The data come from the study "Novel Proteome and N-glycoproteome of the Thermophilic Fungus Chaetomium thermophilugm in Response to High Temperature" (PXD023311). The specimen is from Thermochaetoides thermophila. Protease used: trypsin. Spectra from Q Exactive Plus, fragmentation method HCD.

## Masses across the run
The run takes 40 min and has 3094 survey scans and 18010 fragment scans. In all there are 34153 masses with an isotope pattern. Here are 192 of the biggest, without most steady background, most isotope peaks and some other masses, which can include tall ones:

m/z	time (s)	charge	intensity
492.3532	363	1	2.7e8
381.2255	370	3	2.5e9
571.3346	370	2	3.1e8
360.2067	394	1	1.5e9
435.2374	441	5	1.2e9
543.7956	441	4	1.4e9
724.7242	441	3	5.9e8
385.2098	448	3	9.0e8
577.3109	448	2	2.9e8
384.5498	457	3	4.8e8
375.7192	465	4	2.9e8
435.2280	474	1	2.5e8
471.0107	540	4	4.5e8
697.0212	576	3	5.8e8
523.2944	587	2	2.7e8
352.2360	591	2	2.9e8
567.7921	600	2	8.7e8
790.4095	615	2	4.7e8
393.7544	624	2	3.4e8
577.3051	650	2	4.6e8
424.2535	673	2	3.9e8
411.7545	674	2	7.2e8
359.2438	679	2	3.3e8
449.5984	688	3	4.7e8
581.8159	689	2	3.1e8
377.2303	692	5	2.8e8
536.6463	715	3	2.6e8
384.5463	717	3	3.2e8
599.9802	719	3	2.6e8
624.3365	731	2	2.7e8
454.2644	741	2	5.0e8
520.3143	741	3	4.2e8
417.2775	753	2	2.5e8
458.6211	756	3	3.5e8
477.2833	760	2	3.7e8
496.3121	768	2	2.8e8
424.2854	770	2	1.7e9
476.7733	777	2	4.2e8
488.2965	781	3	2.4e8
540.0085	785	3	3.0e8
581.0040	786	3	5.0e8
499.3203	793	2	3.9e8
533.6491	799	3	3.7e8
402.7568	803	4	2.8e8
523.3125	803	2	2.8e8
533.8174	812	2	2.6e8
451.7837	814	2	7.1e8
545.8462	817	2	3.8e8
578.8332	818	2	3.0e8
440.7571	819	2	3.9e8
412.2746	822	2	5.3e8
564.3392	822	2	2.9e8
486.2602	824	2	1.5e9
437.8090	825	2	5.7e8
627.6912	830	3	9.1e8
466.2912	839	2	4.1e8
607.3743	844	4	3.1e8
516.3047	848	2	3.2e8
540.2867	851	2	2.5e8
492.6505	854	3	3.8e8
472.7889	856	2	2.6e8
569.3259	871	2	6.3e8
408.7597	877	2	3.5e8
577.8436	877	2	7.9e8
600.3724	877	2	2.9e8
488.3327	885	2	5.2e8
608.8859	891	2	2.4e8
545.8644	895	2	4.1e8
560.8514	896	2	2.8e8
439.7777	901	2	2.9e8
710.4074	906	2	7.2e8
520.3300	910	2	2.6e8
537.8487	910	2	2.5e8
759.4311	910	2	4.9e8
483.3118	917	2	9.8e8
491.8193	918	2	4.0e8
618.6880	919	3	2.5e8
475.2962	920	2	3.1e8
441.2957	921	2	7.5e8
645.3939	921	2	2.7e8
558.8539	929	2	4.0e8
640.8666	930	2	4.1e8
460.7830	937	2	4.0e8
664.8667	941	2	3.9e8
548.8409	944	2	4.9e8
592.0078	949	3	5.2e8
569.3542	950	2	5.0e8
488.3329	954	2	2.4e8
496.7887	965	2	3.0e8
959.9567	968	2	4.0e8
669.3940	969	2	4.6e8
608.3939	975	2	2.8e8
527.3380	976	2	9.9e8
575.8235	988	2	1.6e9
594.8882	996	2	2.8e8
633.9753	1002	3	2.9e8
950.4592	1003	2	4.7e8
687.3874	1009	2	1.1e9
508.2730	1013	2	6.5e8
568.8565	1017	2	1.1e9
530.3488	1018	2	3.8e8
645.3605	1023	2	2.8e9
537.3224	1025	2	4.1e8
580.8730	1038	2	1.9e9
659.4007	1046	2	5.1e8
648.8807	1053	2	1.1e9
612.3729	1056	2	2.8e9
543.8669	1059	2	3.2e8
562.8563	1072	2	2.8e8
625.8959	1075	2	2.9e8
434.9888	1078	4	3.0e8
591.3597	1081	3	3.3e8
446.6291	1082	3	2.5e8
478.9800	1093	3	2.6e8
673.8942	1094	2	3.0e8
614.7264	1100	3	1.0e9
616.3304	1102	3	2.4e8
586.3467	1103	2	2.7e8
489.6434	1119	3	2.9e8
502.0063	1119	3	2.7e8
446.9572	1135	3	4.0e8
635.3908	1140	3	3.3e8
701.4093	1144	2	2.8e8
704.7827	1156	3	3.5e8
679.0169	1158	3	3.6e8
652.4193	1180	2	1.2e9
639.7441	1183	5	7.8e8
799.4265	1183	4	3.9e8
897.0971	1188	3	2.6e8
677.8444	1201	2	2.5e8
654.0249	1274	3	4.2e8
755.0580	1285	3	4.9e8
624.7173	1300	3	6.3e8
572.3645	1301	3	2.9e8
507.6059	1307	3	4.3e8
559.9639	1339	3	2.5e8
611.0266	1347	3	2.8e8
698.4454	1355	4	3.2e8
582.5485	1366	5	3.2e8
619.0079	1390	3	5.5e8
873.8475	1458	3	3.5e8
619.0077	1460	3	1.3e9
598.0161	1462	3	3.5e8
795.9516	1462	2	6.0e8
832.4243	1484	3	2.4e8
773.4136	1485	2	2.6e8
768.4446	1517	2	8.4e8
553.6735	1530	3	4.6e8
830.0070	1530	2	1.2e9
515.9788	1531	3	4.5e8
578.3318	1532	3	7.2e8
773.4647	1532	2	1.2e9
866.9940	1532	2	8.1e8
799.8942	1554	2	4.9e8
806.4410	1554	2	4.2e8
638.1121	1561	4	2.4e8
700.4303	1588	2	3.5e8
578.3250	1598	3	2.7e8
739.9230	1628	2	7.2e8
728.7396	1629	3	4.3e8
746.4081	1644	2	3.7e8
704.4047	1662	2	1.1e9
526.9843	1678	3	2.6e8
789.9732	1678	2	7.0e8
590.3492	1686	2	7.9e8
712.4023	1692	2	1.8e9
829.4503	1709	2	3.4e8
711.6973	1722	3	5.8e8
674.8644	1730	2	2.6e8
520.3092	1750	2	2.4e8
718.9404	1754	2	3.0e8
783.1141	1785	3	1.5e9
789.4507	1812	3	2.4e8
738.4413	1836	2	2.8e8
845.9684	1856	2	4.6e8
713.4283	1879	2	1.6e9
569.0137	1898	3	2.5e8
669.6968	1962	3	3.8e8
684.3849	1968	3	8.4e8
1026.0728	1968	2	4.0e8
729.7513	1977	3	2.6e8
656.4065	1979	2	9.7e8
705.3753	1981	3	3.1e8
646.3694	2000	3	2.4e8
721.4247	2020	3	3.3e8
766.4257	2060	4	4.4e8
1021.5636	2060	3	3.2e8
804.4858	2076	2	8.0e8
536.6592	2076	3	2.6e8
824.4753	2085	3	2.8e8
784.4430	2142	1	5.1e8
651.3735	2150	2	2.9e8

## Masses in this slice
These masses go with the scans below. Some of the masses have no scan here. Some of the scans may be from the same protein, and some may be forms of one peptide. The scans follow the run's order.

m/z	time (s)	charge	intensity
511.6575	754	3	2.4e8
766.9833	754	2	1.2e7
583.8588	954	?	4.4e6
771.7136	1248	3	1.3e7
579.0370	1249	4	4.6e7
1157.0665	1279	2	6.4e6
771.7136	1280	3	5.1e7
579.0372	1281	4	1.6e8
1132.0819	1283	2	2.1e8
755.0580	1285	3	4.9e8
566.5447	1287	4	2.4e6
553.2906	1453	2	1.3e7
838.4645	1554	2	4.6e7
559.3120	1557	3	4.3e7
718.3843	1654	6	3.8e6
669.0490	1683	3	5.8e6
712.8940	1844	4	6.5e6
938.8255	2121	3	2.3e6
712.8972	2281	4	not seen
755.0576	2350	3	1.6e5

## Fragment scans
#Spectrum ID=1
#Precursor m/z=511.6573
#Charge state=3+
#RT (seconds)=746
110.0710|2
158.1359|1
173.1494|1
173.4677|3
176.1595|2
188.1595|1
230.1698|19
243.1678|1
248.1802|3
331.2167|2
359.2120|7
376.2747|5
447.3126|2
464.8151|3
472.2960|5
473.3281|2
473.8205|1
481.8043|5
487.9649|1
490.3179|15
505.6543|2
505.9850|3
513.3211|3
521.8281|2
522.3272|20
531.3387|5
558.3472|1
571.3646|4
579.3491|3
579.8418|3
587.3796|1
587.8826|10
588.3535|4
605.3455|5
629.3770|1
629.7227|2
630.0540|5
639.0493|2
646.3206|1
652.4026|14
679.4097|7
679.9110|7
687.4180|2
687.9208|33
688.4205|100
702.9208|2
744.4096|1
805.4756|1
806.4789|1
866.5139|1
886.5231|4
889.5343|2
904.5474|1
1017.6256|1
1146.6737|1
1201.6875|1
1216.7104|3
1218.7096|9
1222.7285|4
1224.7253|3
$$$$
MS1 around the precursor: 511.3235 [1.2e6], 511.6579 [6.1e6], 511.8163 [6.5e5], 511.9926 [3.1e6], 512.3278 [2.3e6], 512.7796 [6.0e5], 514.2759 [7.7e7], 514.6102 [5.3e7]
Putative IDs:
  [+229.1629]-ELVK[+229.1629]DNK[+229.1629] - high, 99%
Protein: Iron-sulfur cluster biogenesis chaperone, mitochondrial (CTHT_0033740, G0S5V3, Chaetomium thermophilum)
What each peak is:
y(1): 376.27
y(2): 490.32
y(3): 605.35
y(4)²⁺: 481.80
y(5)²⁺: 531.34
y(6)²⁺: 587.88
b(1): 359.21
b(2): 472.30
b(3): 571.36
b(4)²⁺: 464.82
b(5)²⁺: 522.33
b(6)²⁺: 579.35
b(5)-H2O²⁺: 513.32
a(1): 331.22
precursor-H2O³⁺: 505.65
precursor-NH3³⁺: 505.99
tag ion: 230.17

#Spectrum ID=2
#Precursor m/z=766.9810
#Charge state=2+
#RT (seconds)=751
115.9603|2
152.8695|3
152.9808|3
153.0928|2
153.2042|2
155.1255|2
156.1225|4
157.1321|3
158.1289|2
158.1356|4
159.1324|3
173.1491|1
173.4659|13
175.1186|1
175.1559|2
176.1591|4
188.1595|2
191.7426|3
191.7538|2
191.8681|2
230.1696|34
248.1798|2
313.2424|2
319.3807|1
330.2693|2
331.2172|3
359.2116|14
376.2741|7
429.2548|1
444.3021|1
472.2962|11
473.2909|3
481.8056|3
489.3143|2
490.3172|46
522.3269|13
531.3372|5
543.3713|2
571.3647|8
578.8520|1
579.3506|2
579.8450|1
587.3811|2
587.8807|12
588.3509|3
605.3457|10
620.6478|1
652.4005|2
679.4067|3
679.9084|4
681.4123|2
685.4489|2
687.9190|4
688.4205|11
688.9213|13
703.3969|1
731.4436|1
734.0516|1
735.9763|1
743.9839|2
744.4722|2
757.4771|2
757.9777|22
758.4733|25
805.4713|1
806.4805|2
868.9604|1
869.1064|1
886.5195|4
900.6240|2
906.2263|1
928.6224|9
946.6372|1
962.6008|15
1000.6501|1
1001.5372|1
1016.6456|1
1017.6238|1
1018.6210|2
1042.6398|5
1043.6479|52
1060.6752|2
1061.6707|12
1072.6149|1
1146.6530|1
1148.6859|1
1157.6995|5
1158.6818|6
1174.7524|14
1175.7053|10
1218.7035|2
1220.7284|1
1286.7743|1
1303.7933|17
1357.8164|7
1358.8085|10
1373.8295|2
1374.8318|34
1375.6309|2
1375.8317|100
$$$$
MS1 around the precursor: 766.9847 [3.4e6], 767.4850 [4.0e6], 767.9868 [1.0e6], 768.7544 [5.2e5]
Same neutral mass as scan 1, in a different charge state and at about the same time. Shared peaks include scan 1's b(5)²⁺, b(6)²⁺, y(1), y(2), y(3), y(4)²⁺, y(5)²⁺ and y(6)²⁺.
Putative IDs:
  [+229.1629]-ELVK[+229.1629]DNK[+229.1629] - high, 99%
Protein: Iron-sulfur cluster biogenesis chaperone, mitochondrial (CTHT_0033740, G0S5V3, Chaetomium thermophilum)
What each peak is:
y(1): 376.27
y(2): 490.32
y(3): 605.35
y(4): 962.60
y(4)²⁺: 481.81
y(5): 1061.67
y(5)²⁺: 531.34
y(6): 1174.75
y(6)²⁺: 587.88
b(1): 359.21
b(2): 472.30
b(3): 571.36
b(4): 928.62
b(5): 1043.65
b(5)²⁺: 522.33
b(6): 1157.70
b(6)²⁺: 579.35
y(2)-NH3: 473.29
a(1): 331.22
a(2): 444.30
a(3): 543.37
a(4): 900.62
precursor-H2O²⁺: 757.98
precursor-NH3²⁺: 758.47
tag ion: 230.17

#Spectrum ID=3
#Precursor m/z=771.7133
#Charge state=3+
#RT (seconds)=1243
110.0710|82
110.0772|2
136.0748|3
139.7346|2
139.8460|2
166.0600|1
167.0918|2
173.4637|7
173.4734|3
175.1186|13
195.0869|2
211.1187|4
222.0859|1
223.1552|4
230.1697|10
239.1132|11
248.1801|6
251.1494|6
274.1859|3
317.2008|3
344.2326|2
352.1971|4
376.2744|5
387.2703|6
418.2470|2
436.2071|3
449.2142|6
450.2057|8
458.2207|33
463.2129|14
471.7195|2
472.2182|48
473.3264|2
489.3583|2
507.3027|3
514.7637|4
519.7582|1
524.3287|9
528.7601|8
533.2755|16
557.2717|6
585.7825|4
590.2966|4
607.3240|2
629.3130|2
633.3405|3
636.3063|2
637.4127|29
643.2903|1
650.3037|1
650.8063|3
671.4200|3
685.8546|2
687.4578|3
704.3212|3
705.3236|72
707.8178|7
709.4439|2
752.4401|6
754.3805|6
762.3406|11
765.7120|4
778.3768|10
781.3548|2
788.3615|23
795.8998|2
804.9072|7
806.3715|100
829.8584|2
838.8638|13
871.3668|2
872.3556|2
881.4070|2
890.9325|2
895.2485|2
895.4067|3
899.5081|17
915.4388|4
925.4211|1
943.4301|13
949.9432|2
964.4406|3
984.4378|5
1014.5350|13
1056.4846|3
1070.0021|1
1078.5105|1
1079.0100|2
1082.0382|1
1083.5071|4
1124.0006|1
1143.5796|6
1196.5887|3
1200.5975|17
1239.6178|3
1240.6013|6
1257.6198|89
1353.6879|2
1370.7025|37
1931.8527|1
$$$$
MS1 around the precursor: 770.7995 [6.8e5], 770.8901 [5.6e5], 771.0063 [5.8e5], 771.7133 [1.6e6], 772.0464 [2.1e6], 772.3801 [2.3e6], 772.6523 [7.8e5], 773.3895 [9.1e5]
Putative IDs:
  [+229.1629]-STN[+0.9840]GDTHLGGEDFDIHLVR - high, 99%
Protein: Iron-sulfur cluster biogenesis chaperone, mitochondrial (CTHT_0033740, G0S5V3, Chaetomium thermophilum)
What each peak is:
y(1): 175.12
y(2): 274.19
y(3): 387.27
y(4): 524.33
y(5): 637.41
y(6): 752.44
y(7): 899.51
y(8): 1014.54
y(9): 1143.58
y(10): 1200.60
y(11): 1257.62
y(11)²⁺: 629.31
y(12): 1370.70
y(12)²⁺: 685.85
y(13)²⁺: 754.38
y(14)²⁺: 804.91
y(16)²⁺: 890.93
b(1): 317.20
b(2): 418.25
b(3): 533.28
b(4): 590.30
b(5): 705.32
b(6): 806.37
b(7): 943.43
b(7)²⁺: 472.22
b(8)²⁺: 528.76
b(9)²⁺: 557.27
b(10)²⁺: 585.78
b(11)²⁺: 650.30
b(12)²⁺: 707.82
b(13)²⁺: 781.35
b(14)²⁺: 838.86
b(15)²⁺: 895.41
b(18)²⁺: 1070.00
y(4)-NH3: 507.30
y(11)-H2O: 1239.62
y(11)-NH3: 1240.60
y(12)-NH3: 1353.69
y(14)-H2O²⁺: 795.90
b(6)-H2O: 788.36
b(7)-H2O: 925.42
b(7)-H2O²⁺: 463.21
b(8)-H2O²⁺: 519.76
b(14)-H2O²⁺: 829.86
a(6): 778.38
a(7): 915.44
precursor-H2O³⁺: 765.71
internal TH-CO: 211.12
internal HL-CO: 223.16
internal TH: 239.11
internal HL: 251.15
internal THL: 352.20
imm(H): 110.07
tag ion: 230.17

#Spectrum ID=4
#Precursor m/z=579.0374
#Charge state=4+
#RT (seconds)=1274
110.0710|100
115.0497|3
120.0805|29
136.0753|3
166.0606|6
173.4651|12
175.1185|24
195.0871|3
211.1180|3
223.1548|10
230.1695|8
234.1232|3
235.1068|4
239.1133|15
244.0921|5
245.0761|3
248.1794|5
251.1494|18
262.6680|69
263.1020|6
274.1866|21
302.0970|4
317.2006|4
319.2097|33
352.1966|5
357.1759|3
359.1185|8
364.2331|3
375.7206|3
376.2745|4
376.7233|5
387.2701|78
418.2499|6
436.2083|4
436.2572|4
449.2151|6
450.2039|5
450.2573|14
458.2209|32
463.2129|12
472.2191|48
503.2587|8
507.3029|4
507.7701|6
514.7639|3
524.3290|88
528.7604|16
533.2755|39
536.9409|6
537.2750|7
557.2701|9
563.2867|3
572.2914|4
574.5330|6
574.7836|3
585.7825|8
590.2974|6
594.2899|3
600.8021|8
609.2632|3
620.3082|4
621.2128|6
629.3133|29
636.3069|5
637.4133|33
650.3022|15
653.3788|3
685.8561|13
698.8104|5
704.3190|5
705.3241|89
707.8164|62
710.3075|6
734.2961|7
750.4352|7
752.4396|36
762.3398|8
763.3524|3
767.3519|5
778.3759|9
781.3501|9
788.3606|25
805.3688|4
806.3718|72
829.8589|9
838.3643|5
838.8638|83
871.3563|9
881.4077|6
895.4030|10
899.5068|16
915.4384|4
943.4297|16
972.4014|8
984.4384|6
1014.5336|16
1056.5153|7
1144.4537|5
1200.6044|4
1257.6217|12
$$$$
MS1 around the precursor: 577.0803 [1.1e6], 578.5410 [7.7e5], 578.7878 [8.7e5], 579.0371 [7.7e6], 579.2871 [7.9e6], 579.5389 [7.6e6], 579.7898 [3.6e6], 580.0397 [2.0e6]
The same neutral mass as scan 3, at another charge. Shared peaks include scan 3's y(5), y(6), y(7), y(8), y(10), y(11), y(11)²⁺ and y(12)²⁺.
Putative IDs:
  [+229.1629]-STN[+0.9840]GDTHLGGEDFDIHLVR - high, 99%
Protein: Iron-sulfur cluster biogenesis chaperone, mitochondrial (CTHT_0033740, G0S5V3, Chaetomium thermophilum)
What each peak is:
y(1): 175.12
y(2): 274.19
y(3): 387.27
y(4): 524.33
y(4)²⁺: 262.67
y(5): 637.41
y(5)²⁺: 319.21
y(6): 752.44
y(6)²⁺: 376.72
y(7): 899.51
y(7)²⁺: 450.26
y(8): 1014.53
y(8)²⁺: 507.77
y(9)²⁺: 572.29
y(10): 1200.60
y(10)²⁺: 600.80
y(11): 1257.62
y(11)²⁺: 629.31
y(12)²⁺: 685.86
y(13)³⁺: 503.26
y(14)³⁺: 536.94
y(16)³⁺: 594.29
b(1): 317.20
b(2): 418.25
b(3): 533.28
b(4): 590.30
b(5): 705.32
b(6): 806.37
b(7): 943.43
b(7)²⁺: 472.22
b(8): 1056.52
b(8)²⁺: 528.76
b(9)²⁺: 557.27
b(10)²⁺: 585.78
b(11)²⁺: 650.30
b(12)²⁺: 707.82
b(13)²⁺: 781.35
b(14)²⁺: 838.86
b(15)²⁺: 895.40
y(4)-NH3: 507.30
y(9)-H2O²⁺: 563.29
y(11)-H2O²⁺: 620.31
b(6)-H2O: 788.36
b(7)-H2O²⁺: 463.21
b(12)-H2O²⁺: 698.81
b(14)-H2O²⁺: 829.86
a(6): 778.38
a(7): 915.44
precursor-H2O⁴⁺: 574.53
precursor-NH3⁴⁺: 574.78
internal GG: 115.05
internal TH-CO: 211.12
internal HL-CO: 223.15
internal DF-CO: 235.11
internal TH: 239.11
internal GGE: 244.09
internal ED: 245.08
internal HL: 251.15
internal DF: 263.10
internal GED: 302.10
internal THL: 352.20
internal LGGE: 357.18
internal GGED: 359.12
internal IHL: 364.23
imm(H): 110.07
imm(F): 120.08
tag ion: 230.17
y(14)³⁺ iso1: 537.28

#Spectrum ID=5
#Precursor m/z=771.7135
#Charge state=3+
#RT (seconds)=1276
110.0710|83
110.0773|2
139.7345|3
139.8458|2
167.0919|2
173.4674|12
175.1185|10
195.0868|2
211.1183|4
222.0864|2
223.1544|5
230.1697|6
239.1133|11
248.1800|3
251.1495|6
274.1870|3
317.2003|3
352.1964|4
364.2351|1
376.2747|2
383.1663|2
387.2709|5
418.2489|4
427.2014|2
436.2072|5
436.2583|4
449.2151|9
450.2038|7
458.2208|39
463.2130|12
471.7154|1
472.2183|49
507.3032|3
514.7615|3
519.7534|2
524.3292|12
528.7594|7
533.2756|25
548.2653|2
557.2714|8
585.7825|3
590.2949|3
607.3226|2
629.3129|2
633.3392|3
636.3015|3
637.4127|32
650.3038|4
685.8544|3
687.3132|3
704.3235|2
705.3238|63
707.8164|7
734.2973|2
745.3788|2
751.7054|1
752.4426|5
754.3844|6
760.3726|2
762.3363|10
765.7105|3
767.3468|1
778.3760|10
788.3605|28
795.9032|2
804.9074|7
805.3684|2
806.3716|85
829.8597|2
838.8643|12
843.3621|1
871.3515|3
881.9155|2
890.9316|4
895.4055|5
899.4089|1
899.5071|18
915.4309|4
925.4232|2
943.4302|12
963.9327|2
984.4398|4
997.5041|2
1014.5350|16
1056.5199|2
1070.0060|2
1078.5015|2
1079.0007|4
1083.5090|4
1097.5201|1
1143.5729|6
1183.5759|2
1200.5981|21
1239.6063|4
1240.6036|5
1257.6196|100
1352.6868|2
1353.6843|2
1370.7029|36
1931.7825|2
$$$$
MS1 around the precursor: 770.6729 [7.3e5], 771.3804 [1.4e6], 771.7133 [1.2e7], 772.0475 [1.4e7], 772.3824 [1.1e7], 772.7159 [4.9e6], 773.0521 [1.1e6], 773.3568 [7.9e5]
The same precursor as scan 3. Recurring here: that scan's y(10), y(11), y(11)²⁺, y(12), y(12)²⁺, y(13)²⁺, y(14)²⁺ and y(16)²⁺.
Putative IDs:
  [+229.1629]-STN[+0.9840]GDTHLGGEDFDIHLVR - high, 99%
Protein: Iron-sulfur cluster biogenesis chaperone, mitochondrial (CTHT_0033740, G0S5V3, Chaetomium thermophilum)
What each peak is:
y(1): 175.12
y(2): 274.19
y(3): 387.27
y(4): 524.33
y(5): 637.41
y(6): 752.44
y(7): 899.51
y(8): 1014.54
y(9): 1143.57
y(10): 1200.60
y(11): 1257.62
y(11)²⁺: 629.31
y(12): 1370.70
y(12)²⁺: 685.85
y(13)²⁺: 754.38
y(14)²⁺: 804.91
y(16)²⁺: 890.93
b(1): 317.20
b(2): 418.25
b(3): 533.28
b(4): 590.29
b(5): 705.32
b(6): 806.37
b(7): 943.43
b(7)²⁺: 472.22
b(8): 1056.52
b(8)²⁺: 528.76
b(9)²⁺: 557.27
b(10)²⁺: 585.78
b(11)²⁺: 650.30
b(12)²⁺: 707.82
b(14)²⁺: 838.86
b(15)²⁺: 895.41
b(16)²⁺: 963.93
b(18)²⁺: 1070.01
y(4)-NH3: 507.30
y(8)-NH3: 997.50
y(10)-NH3: 1183.58
y(11)-H2O: 1239.61
y(11)-NH3: 1240.60
y(12)-H2O: 1352.69
y(12)-NH3: 1353.68
y(13)-H2O²⁺: 745.38
y(14)-H2O²⁺: 795.90
b(5)-H2O: 687.31
b(6)-H2O: 788.36
b(7)-H2O: 925.42
b(7)-H2O²⁺: 463.21
b(8)-H2O²⁺: 519.75
b(9)-H2O²⁺: 548.27
b(14)-H2O²⁺: 829.86
a(6): 778.38
a(7): 915.43
precursor-H2O³⁺: 765.71
internal TH-CO: 211.12
internal HL-CO: 223.15
internal TH: 239.11
internal HL: 251.15
internal THL: 352.20
internal IHL: 364.24
imm(H): 110.07
tag ion: 230.17

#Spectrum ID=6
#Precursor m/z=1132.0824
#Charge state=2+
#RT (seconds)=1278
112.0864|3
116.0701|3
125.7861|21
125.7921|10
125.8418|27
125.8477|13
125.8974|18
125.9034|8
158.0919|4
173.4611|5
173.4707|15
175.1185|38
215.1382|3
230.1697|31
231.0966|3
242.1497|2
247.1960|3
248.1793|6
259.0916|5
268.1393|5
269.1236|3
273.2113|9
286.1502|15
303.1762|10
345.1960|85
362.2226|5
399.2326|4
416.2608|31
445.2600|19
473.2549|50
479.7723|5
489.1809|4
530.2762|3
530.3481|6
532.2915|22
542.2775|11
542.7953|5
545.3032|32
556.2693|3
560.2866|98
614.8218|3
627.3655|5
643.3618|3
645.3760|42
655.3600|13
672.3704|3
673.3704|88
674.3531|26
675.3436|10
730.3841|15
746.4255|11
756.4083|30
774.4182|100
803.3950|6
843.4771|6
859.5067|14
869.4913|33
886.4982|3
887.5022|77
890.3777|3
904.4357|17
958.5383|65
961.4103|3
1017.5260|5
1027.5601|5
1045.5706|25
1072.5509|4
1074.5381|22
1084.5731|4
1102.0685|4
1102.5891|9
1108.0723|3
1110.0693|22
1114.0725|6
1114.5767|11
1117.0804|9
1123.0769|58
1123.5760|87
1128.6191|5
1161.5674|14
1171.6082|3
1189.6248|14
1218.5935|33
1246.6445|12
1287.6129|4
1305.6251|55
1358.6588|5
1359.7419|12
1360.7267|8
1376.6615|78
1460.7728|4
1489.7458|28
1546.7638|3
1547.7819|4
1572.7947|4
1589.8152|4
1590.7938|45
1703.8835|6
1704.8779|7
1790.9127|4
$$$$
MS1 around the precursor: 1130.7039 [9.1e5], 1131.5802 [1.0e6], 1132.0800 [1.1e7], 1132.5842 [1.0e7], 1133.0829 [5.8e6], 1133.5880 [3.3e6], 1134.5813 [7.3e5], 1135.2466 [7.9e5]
Putative IDs:
  [+229.1629]-DQSITIASGSGLTEEEIQR - high, 99%
Protein: Iron-sulfur cluster biogenesis chaperone, mitochondrial (CTHT_0033740, G0S5V3, Chaetomium thermophilum)
What each peak is:
y(1): 175.12
y(2): 303.18
y(3): 416.26
y(4): 545.30
y(6): 803.40
y(7): 904.44
y(8): 1017.53
y(9): 1074.54
y(10): 1161.57
y(11): 1218.59
y(12): 1305.63
y(13): 1376.66
y(14): 1489.75
y(15): 1590.79
y(16): 1703.88
y(17): 1790.91
b(1): 345.20
b(2): 473.25
b(3): 560.29
b(4): 673.37
b(5): 774.42
b(6): 887.50
b(7): 958.54
b(8): 1045.57
b(9): 1102.59
b(10): 1189.62
b(11): 1246.64
b(13): 1460.77
b(14): 1589.82
y(1)-NH3: 158.09
y(2)-NH3: 286.15
y(3)-NH3: 399.23
y(12)-H2O: 1287.61
y(13)-H2O: 1358.66
b(3)-H2O: 542.28
b(4)-H2O: 655.36
b(5)-H2O: 756.41
b(6)-H2O: 869.49
b(8)-H2O: 1027.56
b(9)-H2O: 1084.57
b(10)-H2O: 1171.61
b(14)-NH3: 1572.79
a(2): 445.26
a(3): 532.29
a(4): 645.38
a(5): 746.43
a(6): 859.51
precursor-H2O²⁺: 1123.08
precursor-NH3²⁺: 1123.58
internal IT: 215.14
internal TE: 231.10
internal IQ: 242.15
internal EE: 259.09
internal TEEE: 489.18
imm(R-NH3): 112.09
tag ion: 230.17
y(16) iso1: 1704.88

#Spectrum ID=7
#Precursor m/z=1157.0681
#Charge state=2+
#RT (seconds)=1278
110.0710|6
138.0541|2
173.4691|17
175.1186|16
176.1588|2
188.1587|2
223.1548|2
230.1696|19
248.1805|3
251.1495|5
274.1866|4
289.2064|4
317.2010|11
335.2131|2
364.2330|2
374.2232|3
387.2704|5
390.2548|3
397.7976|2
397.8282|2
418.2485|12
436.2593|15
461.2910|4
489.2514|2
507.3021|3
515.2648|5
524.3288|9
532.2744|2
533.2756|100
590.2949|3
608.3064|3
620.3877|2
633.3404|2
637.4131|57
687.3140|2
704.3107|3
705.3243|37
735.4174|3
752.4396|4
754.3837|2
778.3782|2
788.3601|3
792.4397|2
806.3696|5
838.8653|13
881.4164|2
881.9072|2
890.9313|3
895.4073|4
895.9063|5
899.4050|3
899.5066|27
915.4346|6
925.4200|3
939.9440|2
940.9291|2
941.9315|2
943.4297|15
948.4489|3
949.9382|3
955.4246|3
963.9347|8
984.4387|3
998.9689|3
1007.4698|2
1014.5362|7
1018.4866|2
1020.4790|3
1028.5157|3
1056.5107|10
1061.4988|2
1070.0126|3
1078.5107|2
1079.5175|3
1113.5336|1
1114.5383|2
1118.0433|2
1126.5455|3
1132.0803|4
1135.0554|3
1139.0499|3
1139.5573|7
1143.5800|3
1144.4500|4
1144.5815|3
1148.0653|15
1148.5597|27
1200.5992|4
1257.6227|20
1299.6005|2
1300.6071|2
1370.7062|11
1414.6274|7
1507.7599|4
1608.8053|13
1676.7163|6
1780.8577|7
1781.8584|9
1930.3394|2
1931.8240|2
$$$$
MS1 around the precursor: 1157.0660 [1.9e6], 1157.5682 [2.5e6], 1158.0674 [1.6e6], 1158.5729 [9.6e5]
The same neutral mass as scan 4, at another charge and at about the same time. Shared peaks include scan 4's y(3), y(4), y(5), y(6), y(7), y(8), y(10) and y(11).
Putative IDs:
  [+229.1629]-STN[+0.9840]GDTHLGGEDFDIHLVR - high, 99%
Protein: Iron-sulfur cluster biogenesis chaperone, mitochondrial (CTHT_0033740, G0S5V3, Chaetomium thermophilum)
What each peak is:
y(1): 175.12
y(2): 274.19
y(3): 387.27
y(4): 524.33
y(5): 637.41
y(6): 752.44
y(7): 899.51
y(8): 1014.54
y(9): 1143.58
y(10): 1200.60
y(11): 1257.62
y(12): 1370.71
y(13): 1507.76
y(13)²⁺: 754.38
y(14): 1608.81
y(16): 1780.86
y(16)²⁺: 890.93
y(17)²⁺: 948.45
y(18)²⁺: 998.97
b(1): 317.20
b(2): 418.25
b(3): 533.28
b(4): 590.29
b(5): 705.32
b(6): 806.37
b(7): 943.43
b(8): 1056.51
b(9): 1113.53
b(11): 1299.60
b(12): 1414.63
b(14): 1676.72
b(14)²⁺: 838.87
b(15)²⁺: 895.41
b(16)²⁺: 963.93
b(17)²⁺: 1020.48
b(18)²⁺: 1070.01
y(4)-NH3: 507.30
y(5)-NH3: 620.39
y(6)-NH3: 735.42
y(9)-NH3: 1126.55
b(3)-H2O: 515.26
b(5)-H2O: 687.31
b(6)-H2O: 788.36
b(7)-H2O: 925.42
b(16)-NH3²⁺: 955.42
b(18)-NH3²⁺: 1061.50
a(1): 289.21
a(2): 390.25
a(6): 778.38
a(7): 915.43
a(8): 1028.52
precursor-H2O²⁺: 1148.07
precursor-NH3²⁺: 1148.56
internal HL-CO: 223.15
internal HL: 251.15
internal IHL: 364.23
imm(H): 110.07
tag ion: 230.17
b(15)²⁺ iso1: 895.91
b(9) iso1: 1114.54
y(9) iso1: 1144.58
b(11) iso1: 1300.61
y(16) iso1: 1781.86

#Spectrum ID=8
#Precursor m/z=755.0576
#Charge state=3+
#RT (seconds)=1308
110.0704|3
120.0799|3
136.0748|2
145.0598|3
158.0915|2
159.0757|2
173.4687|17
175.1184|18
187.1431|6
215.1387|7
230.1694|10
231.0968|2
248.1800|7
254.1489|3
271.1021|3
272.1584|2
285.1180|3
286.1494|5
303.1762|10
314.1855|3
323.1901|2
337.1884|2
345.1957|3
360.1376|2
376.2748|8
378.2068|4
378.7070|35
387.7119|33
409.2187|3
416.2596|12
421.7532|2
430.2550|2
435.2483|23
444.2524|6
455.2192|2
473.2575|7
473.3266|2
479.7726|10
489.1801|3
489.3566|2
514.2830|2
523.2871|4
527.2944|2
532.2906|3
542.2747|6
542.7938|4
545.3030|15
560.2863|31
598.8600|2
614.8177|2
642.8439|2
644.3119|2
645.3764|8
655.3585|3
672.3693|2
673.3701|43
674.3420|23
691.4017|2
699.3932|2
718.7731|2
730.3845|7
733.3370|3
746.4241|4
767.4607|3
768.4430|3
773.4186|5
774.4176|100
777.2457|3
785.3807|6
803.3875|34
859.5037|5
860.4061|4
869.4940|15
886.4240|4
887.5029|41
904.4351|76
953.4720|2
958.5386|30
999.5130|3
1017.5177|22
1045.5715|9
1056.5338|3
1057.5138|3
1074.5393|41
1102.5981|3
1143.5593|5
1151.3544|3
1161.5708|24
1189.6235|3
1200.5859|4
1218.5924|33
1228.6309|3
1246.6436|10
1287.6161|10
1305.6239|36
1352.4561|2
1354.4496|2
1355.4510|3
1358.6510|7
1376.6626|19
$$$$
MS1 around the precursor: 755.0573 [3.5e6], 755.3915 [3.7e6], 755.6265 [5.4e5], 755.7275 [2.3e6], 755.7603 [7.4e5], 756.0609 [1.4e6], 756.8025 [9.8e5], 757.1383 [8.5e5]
The same neutral mass as scan 6, in a different charge state and at about the same time. Recurring here: that scan's y(6), y(7), y(8), y(9), y(10), y(11), y(12) and y(13).
Putative IDs:
  [+229.1629]-DQSITIASGSGLTEEEIQR - high, 99%
Protein: Iron-sulfur cluster biogenesis chaperone, mitochondrial (CTHT_0033740, G0S5V3, Chaetomium thermophilum)
What each peak is:
y(1): 175.12
y(2): 303.18
y(3): 416.26
y(4): 545.30
y(5): 674.34
y(6): 803.39
y(7): 904.44
y(8): 1017.52
y(9): 1074.54
y(10): 1161.57
y(11): 1218.59
y(12): 1305.62
y(13): 1376.66
b(1): 345.20
b(2): 473.26
b(3): 560.29
b(4): 673.37
b(5): 774.42
b(6): 887.50
b(7): 958.54
b(8): 1045.57
b(9): 1102.60
b(10): 1189.62
b(11): 1246.64
y(1)-NH3: 158.09
y(2)-NH3: 286.15
y(4)-H2O: 527.29
y(6)-H2O: 785.38
y(7)-H2O: 886.42
y(8)-H2O: 999.51
y(9)-H2O: 1056.53
y(9)-NH3: 1057.51
y(10)-H2O: 1143.56
y(11)-H2O: 1200.59
y(12)-H2O: 1287.62
y(12)-H2O²⁺: 644.31
y(13)-H2O: 1358.65
b(3)-H2O: 542.27
b(4)-H2O: 655.36
b(6)-H2O: 869.49
b(11)-H2O: 1228.63
a(3): 532.29
a(4): 645.38
a(5): 746.42
a(6): 859.50
internal SG: 145.06
internal AS: 159.08
internal IT-CO: 187.14
internal IT: 215.14
internal TE: 231.10
internal IAS-H2O: 254.15
internal IAS: 272.16
internal TEE: 360.14
internal TEEE: 489.18
tag ion: 230.17

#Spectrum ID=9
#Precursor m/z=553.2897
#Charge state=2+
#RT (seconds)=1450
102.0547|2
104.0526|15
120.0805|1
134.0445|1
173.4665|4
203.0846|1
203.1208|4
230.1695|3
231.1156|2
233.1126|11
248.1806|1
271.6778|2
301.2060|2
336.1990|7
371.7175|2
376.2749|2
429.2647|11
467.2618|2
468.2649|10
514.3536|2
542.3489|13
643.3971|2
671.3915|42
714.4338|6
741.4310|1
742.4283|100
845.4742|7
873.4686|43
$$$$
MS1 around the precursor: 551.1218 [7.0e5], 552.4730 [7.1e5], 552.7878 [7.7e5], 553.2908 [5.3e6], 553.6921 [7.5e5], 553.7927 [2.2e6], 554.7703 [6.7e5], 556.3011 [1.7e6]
Putative IDs:
  [+229.1629]-AQLEAMVD - high, 99%
Protein: Iron-sulfur cluster biogenesis chaperone, mitochondrial (CTHT_0033740, G0S5V3, Chaetomium thermophilum)
What each peak is:
y(1): 134.04
y(2): 233.11
b(1): 301.21
b(2): 429.26
b(3): 542.35
b(4): 671.39
b(5): 742.43
b(6): 873.47
a(3): 514.35
a(4): 643.40
a(5): 714.43
a(6): 845.47
internal AM: 203.08
internal MV-CO: 203.12
internal MV: 231.12
imm(E): 102.05
imm(M): 104.05
tag ion: 230.17

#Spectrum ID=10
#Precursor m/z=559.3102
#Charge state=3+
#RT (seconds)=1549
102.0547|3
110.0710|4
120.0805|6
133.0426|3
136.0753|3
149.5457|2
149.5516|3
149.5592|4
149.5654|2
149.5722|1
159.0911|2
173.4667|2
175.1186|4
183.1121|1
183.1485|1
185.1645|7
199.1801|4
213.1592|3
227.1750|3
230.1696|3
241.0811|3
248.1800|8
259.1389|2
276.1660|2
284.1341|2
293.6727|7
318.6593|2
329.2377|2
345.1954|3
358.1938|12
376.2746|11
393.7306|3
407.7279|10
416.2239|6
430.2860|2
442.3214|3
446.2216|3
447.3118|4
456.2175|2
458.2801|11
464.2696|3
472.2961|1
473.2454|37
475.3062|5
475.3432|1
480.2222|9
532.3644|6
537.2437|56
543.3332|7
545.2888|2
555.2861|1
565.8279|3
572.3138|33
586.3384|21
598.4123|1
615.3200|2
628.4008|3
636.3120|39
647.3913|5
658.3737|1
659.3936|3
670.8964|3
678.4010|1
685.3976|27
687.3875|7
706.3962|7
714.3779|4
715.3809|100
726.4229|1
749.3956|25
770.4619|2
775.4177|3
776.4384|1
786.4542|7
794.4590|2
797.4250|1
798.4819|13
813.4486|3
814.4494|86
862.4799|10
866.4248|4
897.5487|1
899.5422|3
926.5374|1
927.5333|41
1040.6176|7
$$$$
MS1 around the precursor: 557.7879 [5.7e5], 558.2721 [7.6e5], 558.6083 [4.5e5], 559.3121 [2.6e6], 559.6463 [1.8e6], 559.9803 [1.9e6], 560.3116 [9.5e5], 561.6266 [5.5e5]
Putative IDs:
  [+229.1629]-DIQEVILVGGM[+15.9949]TR - high, 99%
Protein: Iron-sulfur cluster biogenesis chaperone, mitochondrial (CTHT_0033740, G0S5V3, Chaetomium thermophilum)
What each peak is:
y(1): 175.12
y(2): 276.17
y(4): 480.22
y(5): 537.24
y(6): 636.31
y(6)²⁺: 318.66
y(7): 749.40
y(8): 862.48
b(1): 345.20
b(2): 458.28
b(3): 586.34
b(4): 715.38
b(5): 814.45
b(6): 927.53
b(7): 1040.62
y(2)-NH3: 259.14
y(4)-CH4SO: 416.22
y(5)-CH4SO: 473.25
y(6)-CH4SO: 572.31
y(7)-CH4SO: 685.40
y(8)-CH4SO: 798.48
y(9)-CH4SO: 897.55
b(5)-NH3: 797.43
a(2): 430.29
a(4): 687.39
a(5): 786.45
a(6): 899.54
internal VI-CO: 185.16
internal IL-CO: 199.18
internal VI: 213.16
internal IL: 227.18
imm(E): 102.05
tag ion: 230.17

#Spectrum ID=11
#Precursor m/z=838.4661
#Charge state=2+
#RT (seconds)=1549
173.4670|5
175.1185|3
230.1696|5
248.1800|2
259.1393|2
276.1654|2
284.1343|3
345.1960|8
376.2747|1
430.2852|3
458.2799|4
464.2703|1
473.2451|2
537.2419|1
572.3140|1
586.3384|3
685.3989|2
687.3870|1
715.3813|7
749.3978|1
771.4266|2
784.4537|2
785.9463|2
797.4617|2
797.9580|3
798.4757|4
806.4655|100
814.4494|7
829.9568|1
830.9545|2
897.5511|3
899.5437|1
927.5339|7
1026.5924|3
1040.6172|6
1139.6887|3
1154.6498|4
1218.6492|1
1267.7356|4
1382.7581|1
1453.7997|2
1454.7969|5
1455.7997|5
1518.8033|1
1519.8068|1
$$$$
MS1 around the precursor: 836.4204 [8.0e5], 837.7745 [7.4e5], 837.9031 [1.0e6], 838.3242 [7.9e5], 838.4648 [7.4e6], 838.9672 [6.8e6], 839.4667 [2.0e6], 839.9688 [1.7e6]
The same neutral mass as scan 10, at another charge and at about the same time. Shared peaks include that scan's b(4), b(5), b(6), b(7), y(1), y(2), y(5) and y(7).
Putative IDs:
  [+229.1629]-DIQEVILVGGM[+15.9949]TR - high, 99%
Protein: Iron-sulfur cluster biogenesis chaperone, mitochondrial (CTHT_0033740, G0S5V3, Chaetomium thermophilum)
What each peak is:
y(1): 175.12
y(2): 276.17
y(5): 537.24
y(7): 749.40
y(11): 1218.65
b(1): 345.20
b(2): 458.28
b(3): 586.34
b(4): 715.38
b(5): 814.45
b(6): 927.53
b(7): 1040.62
b(8): 1139.69
y(2)-NH3: 259.14
y(5)-CH4SO: 473.25
y(6)-CH4SO: 572.31
y(7)-CH4SO: 685.40
y(9)-CH4SO: 897.55
y(10)-CH4SO: 1026.59
y(11)-CH4SO: 1154.65
y(12)-CH4SO: 1267.74
b(11)-H2O: 1382.76
a(2): 430.29
a(4): 687.39
a(6): 899.54
precursor-CH4SO²⁺: 806.47
precursor-NH3²⁺: 829.96
tag ion: 230.17

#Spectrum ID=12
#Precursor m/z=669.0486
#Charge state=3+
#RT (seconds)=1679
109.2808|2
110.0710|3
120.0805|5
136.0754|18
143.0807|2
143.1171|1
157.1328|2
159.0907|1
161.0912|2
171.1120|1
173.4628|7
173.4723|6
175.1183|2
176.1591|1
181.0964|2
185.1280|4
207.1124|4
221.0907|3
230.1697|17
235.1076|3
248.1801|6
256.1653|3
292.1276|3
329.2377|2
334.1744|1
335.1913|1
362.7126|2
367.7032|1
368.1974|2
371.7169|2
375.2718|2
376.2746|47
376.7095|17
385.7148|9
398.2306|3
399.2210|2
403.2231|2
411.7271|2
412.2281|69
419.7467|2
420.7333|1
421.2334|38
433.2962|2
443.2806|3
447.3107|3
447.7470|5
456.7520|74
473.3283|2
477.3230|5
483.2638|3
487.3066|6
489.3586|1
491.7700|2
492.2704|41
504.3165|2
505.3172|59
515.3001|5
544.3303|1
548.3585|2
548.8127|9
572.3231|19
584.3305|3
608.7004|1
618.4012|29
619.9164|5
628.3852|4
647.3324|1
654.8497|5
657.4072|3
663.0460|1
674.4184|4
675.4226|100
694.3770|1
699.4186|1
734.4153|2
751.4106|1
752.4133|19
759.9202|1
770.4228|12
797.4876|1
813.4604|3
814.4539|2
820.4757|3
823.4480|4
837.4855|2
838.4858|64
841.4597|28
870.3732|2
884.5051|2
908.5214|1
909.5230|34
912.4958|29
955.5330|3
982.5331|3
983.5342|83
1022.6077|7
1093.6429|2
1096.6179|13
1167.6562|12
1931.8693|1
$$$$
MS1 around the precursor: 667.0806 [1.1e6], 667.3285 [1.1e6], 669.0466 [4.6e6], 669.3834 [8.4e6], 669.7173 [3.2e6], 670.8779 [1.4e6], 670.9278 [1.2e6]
Putative IDs:
  [+229.1629]-VNEPTAAALAYGLEK[+229.1629] - high, 99%
Protein: Iron-sulfur cluster biogenesis chaperone, mitochondrial (CTHT_0033740, G0S5V3, Chaetomium thermophilum)
What each peak is:
y(1): 376.27
y(2): 505.32
y(3): 618.40
y(4): 675.42
y(5): 838.49
y(5)²⁺: 419.75
y(6): 909.52
y(7): 1022.61
y(8): 1093.64
b(1): 329.24
b(2): 443.28
b(3): 572.32
b(5): 770.42
b(6): 841.46
b(7): 912.50
b(8): 983.53
b(9): 1096.62
b(10): 1167.66
y(2)-H2O: 487.31
y(4)-H2O: 657.41
y(5)-H2O: 820.48
b(5)-H2O: 752.41
b(6)-H2O: 823.45
a(3): 544.33
a(6): 813.46
a(7): 884.51
a(8): 955.53
precursor-H2O³⁺: 663.05
internal AA: 143.08
internal GL-CO: 143.12
internal AL-CO: 157.13
internal GL: 171.11
internal AL: 185.13
internal AY-CO: 207.11
internal YG: 221.09
internal AY: 235.11
internal AAL: 256.17
internal AYG: 292.13
internal YGL: 334.17
imm(Y): 136.08
tag ion: 230.17

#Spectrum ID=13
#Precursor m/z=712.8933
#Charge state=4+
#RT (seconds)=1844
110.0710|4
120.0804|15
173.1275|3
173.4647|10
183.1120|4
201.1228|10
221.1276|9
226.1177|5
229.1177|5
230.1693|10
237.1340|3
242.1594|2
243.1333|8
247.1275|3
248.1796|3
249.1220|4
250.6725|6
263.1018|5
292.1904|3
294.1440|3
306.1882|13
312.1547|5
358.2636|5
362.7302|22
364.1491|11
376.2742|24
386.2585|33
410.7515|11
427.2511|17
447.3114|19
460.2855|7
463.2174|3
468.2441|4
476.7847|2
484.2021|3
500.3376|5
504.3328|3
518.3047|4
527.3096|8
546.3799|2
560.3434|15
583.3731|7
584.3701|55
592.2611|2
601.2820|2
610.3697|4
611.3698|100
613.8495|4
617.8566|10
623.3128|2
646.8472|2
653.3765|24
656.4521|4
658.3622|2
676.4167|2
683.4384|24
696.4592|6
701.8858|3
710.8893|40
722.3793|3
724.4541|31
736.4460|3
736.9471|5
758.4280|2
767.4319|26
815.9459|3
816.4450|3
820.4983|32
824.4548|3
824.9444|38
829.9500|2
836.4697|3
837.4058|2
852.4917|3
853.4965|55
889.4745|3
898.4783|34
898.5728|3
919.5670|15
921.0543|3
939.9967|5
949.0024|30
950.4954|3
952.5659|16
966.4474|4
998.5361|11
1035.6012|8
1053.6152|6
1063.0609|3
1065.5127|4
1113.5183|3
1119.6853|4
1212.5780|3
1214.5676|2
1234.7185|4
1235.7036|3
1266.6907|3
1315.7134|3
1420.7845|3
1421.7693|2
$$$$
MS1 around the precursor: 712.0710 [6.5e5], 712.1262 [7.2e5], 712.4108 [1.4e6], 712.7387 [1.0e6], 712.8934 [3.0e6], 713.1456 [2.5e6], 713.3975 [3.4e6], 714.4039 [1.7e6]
Putative IDs:
  [+229.1629]-GVPQIEVTFDIDADSIVHVHAK[+229.1629] - high, 99%
Protein: Iron-sulfur cluster biogenesis chaperone, mitochondrial (CTHT_0033740, G0S5V3, Chaetomium thermophilum)
What each peak is:
y(1): 376.27
y(2): 447.31
y(3): 584.37
y(4): 683.44
y(5): 820.50
y(5)²⁺: 410.75
y(6): 919.57
y(6)²⁺: 460.29
y(8): 1119.69
y(8)²⁺: 560.34
y(9): 1234.72
y(9)²⁺: 617.86
y(10)²⁺: 653.38
y(11)²⁺: 710.89
y(12)²⁺: 767.43
y(13)²⁺: 824.94
y(14)²⁺: 898.48
y(15)²⁺: 949.00
y(16)²⁺: 998.54
y(17)²⁺: 1063.06
b(2): 386.26
b(4): 611.37
b(5): 724.45
b(6): 853.50
b(7): 952.57
b(8): 1053.62
b(10): 1315.71
y(11)-H2O²⁺: 701.89
y(12)-H2O²⁺: 758.43
y(13)-H2O²⁺: 815.95
y(14)-H2O²⁺: 889.47
y(15)-H2O²⁺: 940.00
b(6)-NH3: 836.47
b(8)-H2O: 1035.60
a(2): 358.26
a(4): 583.37
a(5): 696.46
internal VT-CO: 173.13
internal VT-H2O: 183.11
internal VT: 201.12
internal TF-CO: 221.13
internal PQ: 226.12
internal EV: 229.12
internal VH: 237.13
internal IE: 243.13
internal TF: 249.12
internal FD: 263.10
internal TFD: 364.15
internal VTFD: 463.22
internal PQIE: 468.24
imm(H): 110.07
imm(F): 120.08
tag ion: 230.17
y(13)-H2O²⁺ iso1: 816.45

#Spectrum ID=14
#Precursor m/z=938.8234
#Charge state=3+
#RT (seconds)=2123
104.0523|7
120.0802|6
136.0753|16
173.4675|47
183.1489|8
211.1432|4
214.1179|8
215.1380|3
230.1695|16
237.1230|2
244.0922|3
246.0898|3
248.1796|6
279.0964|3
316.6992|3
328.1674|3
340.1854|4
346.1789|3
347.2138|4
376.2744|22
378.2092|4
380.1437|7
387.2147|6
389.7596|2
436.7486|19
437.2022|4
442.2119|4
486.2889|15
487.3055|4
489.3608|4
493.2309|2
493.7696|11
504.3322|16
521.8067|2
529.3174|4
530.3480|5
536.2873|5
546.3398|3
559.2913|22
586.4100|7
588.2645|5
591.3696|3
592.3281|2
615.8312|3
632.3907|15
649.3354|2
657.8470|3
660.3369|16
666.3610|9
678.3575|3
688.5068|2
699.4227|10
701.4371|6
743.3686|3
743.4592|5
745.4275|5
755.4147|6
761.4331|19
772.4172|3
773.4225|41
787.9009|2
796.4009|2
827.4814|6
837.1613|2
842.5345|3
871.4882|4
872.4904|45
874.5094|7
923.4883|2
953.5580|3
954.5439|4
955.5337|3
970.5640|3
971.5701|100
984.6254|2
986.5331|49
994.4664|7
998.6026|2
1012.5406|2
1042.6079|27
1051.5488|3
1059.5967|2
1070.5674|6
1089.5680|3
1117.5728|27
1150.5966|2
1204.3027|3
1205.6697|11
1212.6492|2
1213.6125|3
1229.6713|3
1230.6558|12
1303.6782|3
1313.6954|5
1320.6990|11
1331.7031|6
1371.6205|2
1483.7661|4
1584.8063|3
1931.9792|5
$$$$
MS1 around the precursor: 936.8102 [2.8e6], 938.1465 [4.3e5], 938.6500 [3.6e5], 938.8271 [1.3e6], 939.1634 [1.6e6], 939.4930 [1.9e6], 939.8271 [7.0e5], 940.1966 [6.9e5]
Putative IDs:
  [+229.1629]-DVDTLVNMLTYDYAPIEQQK[+229.1629] - high, 99%
Protein: Mannose-6-phosphate isomerase (CTHT_0040500, G0SA00, Chaetomium thermophilum)
What each peak is:
y(1): 376.27
y(2): 504.33
y(3): 632.39
y(3)²⁺: 316.70
y(4): 761.43
y(5): 874.51
y(6): 971.57
y(6)²⁺: 486.29
y(7): 1042.61
y(7)²⁺: 521.81
y(8): 1205.67
y(9): 1320.70
y(10): 1483.77
y(11): 1584.81
b(3): 559.29
b(4): 660.34
b(5): 773.42
b(6): 872.49
b(7): 986.53
b(8): 1117.57
b(9): 1230.66
b(10): 1331.70
y(2)-NH3: 487.31
y(6)-H2O: 953.56
y(6)-NH3: 954.54
y(9)-NH3: 1303.68
b(5)-H2O: 755.41
b(9)-H2O: 1212.65
b(10)-H2O: 1313.70
a(5): 745.43
internal PI-CO: 183.15
internal PI: 211.14
internal VN: 214.12
internal TL: 215.14
internal NM: 246.09
internal YD: 279.10
internal MLT-H2O: 328.17
internal PIE: 340.19
internal MLT: 346.18
internal TYD: 380.14
internal LTYD: 493.23
imm(M): 104.05
imm(Y): 136.08
tag ion: 230.17

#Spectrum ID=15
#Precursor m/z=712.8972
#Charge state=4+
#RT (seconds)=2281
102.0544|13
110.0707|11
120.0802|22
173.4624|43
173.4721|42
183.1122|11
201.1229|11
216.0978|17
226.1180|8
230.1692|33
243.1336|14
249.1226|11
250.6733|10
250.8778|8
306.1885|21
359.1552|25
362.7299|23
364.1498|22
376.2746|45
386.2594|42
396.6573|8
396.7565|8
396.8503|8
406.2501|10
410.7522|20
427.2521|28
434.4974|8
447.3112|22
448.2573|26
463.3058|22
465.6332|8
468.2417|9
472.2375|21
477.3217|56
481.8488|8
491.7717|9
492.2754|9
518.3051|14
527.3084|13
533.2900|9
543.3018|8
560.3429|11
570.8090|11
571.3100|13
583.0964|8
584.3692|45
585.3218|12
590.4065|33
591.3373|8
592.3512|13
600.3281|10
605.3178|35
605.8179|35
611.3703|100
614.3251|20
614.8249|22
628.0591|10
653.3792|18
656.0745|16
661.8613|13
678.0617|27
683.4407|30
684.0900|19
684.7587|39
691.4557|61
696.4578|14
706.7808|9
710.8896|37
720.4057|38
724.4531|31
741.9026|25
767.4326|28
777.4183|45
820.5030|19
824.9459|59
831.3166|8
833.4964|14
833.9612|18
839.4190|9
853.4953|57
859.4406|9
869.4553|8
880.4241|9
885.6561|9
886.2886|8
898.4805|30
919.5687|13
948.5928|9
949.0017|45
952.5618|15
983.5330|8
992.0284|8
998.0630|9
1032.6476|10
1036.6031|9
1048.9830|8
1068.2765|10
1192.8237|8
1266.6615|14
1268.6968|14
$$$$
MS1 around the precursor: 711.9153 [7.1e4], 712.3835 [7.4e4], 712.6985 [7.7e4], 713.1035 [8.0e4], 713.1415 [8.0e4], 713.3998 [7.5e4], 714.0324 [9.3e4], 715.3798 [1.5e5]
Same precursor as scan 13, but 7 min later. The peaks in common include that scan's y(6), y(8)²⁺, y(10)²⁺, y(11)²⁺, y(12)²⁺, y(13)²⁺, y(14)²⁺ and y(15)²⁺.
Putative IDs:
  [+229.1629]-GVPQIEVTFDIDADSIVHVHAK[+229.1629] - high, 99%
Protein: Iron-sulfur cluster biogenesis chaperone, mitochondrial (CTHT_0033740, G0S5V3, Chaetomium thermophilum)
What each peak is:
y(1): 376.27
y(2): 447.31
y(3): 584.37
y(4): 683.44
y(5): 820.50
y(5)²⁺: 410.75
y(6): 919.57
y(7): 1032.65
y(8)²⁺: 560.34
y(10)²⁺: 653.38
y(11)²⁺: 710.89
y(12)²⁺: 767.43
y(13)²⁺: 824.95
y(14)²⁺: 898.48
y(15)²⁺: 949.00
b(2): 386.26
b(4): 611.37
b(5): 724.45
b(6): 853.50
b(7): 952.56
a(5): 696.46
internal TFD: 364.15
internal PQIE: 468.24
imm(E): 102.05
imm(H): 110.07
imm(F): 120.08
tag ion: 230.17

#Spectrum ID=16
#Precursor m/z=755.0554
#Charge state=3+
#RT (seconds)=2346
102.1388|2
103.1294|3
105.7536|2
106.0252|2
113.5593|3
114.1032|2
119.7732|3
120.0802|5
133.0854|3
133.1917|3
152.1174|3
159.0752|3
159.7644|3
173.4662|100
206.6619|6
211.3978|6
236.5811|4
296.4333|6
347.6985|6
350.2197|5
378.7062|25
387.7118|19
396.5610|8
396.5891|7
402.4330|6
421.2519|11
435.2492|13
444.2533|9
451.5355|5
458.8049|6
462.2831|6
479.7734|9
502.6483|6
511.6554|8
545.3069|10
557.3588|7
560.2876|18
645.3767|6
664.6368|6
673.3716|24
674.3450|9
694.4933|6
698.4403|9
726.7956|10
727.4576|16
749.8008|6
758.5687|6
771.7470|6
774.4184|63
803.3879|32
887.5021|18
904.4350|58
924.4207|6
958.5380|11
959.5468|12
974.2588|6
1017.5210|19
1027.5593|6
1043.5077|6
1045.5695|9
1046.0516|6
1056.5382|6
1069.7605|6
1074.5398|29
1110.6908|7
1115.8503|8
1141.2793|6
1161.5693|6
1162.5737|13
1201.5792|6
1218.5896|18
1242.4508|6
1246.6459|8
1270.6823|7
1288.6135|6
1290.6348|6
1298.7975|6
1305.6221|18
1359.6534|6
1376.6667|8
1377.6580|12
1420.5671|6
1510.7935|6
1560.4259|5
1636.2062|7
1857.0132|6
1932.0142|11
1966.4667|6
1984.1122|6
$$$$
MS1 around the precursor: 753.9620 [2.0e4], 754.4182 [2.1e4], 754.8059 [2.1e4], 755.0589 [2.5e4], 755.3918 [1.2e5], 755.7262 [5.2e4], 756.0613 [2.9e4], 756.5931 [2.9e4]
Same neutral mass as scan 6, at another charge, but 18 min later. The peaks in common include that scan's y(6), y(7), y(8), y(9), y(10), y(11), y(12) and y(13).
Putative IDs:
  [+229.1629]-DQSITIASGSGLTEEEIQR - high, 99%
Protein: Iron-sulfur cluster biogenesis chaperone, mitochondrial (CTHT_0033740, G0S5V3, Chaetomium thermophilum)
What each peak is:
y(4): 545.31
y(5): 674.35
y(6): 803.39
y(7): 904.44
y(8): 1017.52
y(9): 1074.54
y(10): 1161.57
y(11): 1218.59
y(12): 1305.62
y(13): 1376.67
b(3): 560.29
b(4): 673.37
b(5): 774.42
b(6): 887.50
b(7): 958.54
b(8): 1045.57
b(11): 1246.65
y(9)-H2O: 1056.54
b(8)-H2O: 1027.56
a(4): 645.38
internal AS: 159.08
b(7) iso1: 959.55

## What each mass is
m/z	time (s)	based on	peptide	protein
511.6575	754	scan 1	[+229.1629]-ELVK[+229.1629]DNK[+229.1629]	Iron-sulfur cluster biogenesis chaperone, mitochondrial (G0S5V3)
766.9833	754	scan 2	[+229.1629]-ELVK[+229.1629]DNK[+229.1629]	Iron-sulfur cluster biogenesis chaperone, mitochondrial (G0S5V3)
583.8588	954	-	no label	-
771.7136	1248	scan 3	[+229.1629]-STN[+0.9840]GDTHLGGEDFDIHLVR	Iron-sulfur cluster biogenesis chaperone, mitochondrial (G0S5V3)
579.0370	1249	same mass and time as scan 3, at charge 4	[+229.1629]-STN[+0.9840]GDTHLGGEDFDIHLVR	Iron-sulfur cluster biogenesis chaperone, mitochondrial (G0S5V3)
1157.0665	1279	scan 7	[+229.1629]-STN[+0.9840]GDTHLGGEDFDIHLVR	Iron-sulfur cluster biogenesis chaperone, mitochondrial (G0S5V3)
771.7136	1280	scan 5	[+229.1629]-STN[+0.9840]GDTHLGGEDFDIHLVR	Iron-sulfur cluster biogenesis chaperone, mitochondrial (G0S5V3)
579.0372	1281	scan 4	[+229.1629]-STN[+0.9840]GDTHLGGEDFDIHLVR	Iron-sulfur cluster biogenesis chaperone, mitochondrial (G0S5V3)
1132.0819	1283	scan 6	[+229.1629]-DQSITIASGSGLTEEEIQR	Iron-sulfur cluster biogenesis chaperone, mitochondrial (G0S5V3)
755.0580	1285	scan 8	[+229.1629]-DQSITIASGSGLTEEEIQR	Iron-sulfur cluster biogenesis chaperone, mitochondrial (G0S5V3)
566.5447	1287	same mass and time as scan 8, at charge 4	[+229.1629]-DQSITIASGSGLTEEEIQR	Iron-sulfur cluster biogenesis chaperone, mitochondrial (G0S5V3)
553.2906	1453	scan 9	[+229.1629]-AQLEAMVD	Iron-sulfur cluster biogenesis chaperone, mitochondrial (G0S5V3)
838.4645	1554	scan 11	[+229.1629]-DIQEVILVGGM[+15.9949]TR	Iron-sulfur cluster biogenesis chaperone, mitochondrial (G0S5V3)
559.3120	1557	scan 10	[+229.1629]-DIQEVILVGGM[+15.9949]TR	Iron-sulfur cluster biogenesis chaperone, mitochondrial (G0S5V3)
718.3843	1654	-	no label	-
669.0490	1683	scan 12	[+229.1629]-VNEPTAAALAYGLEK[+229.1629]	Iron-sulfur cluster biogenesis chaperone, mitochondrial (G0S5V3)
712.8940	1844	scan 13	[+229.1629]-GVPQIEVTFDIDADSIVHVHAK[+229.1629]	Iron-sulfur cluster biogenesis chaperone, mitochondrial (G0S5V3)
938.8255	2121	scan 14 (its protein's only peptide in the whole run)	[+229.1629]-DVDTLVNMLTYDYAPIEQQK[+229.1629]	Mannose-6-phosphate isomerase (G0SA00) (rests on one peptide)
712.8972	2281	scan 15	[+229.1629]-GVPQIEVTFDIDADSIVHVHAK[+229.1629]	Iron-sulfur cluster biogenesis chaperone, mitochondrial (G0S5V3)
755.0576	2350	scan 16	[+229.1629]-DQSITIASGSGLTEEEIQR	Iron-sulfur cluster biogenesis chaperone, mitochondrial (G0S5V3)

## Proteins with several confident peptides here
- Scans 1, 2, 3, 4, 5, 6, 7, 8, 9, 10, 11, 12, 13, 15 and 16: 7 peptides of Iron-sulfur cluster biogenesis chaperone, mitochondrial (CTHT_0033740, G0S5V3, Chaetomium thermophilum). These scans cover residues 208-222, 254-272, 337-344, 367-379, 480-486, 502-523 and 530-548 of its 663 residues.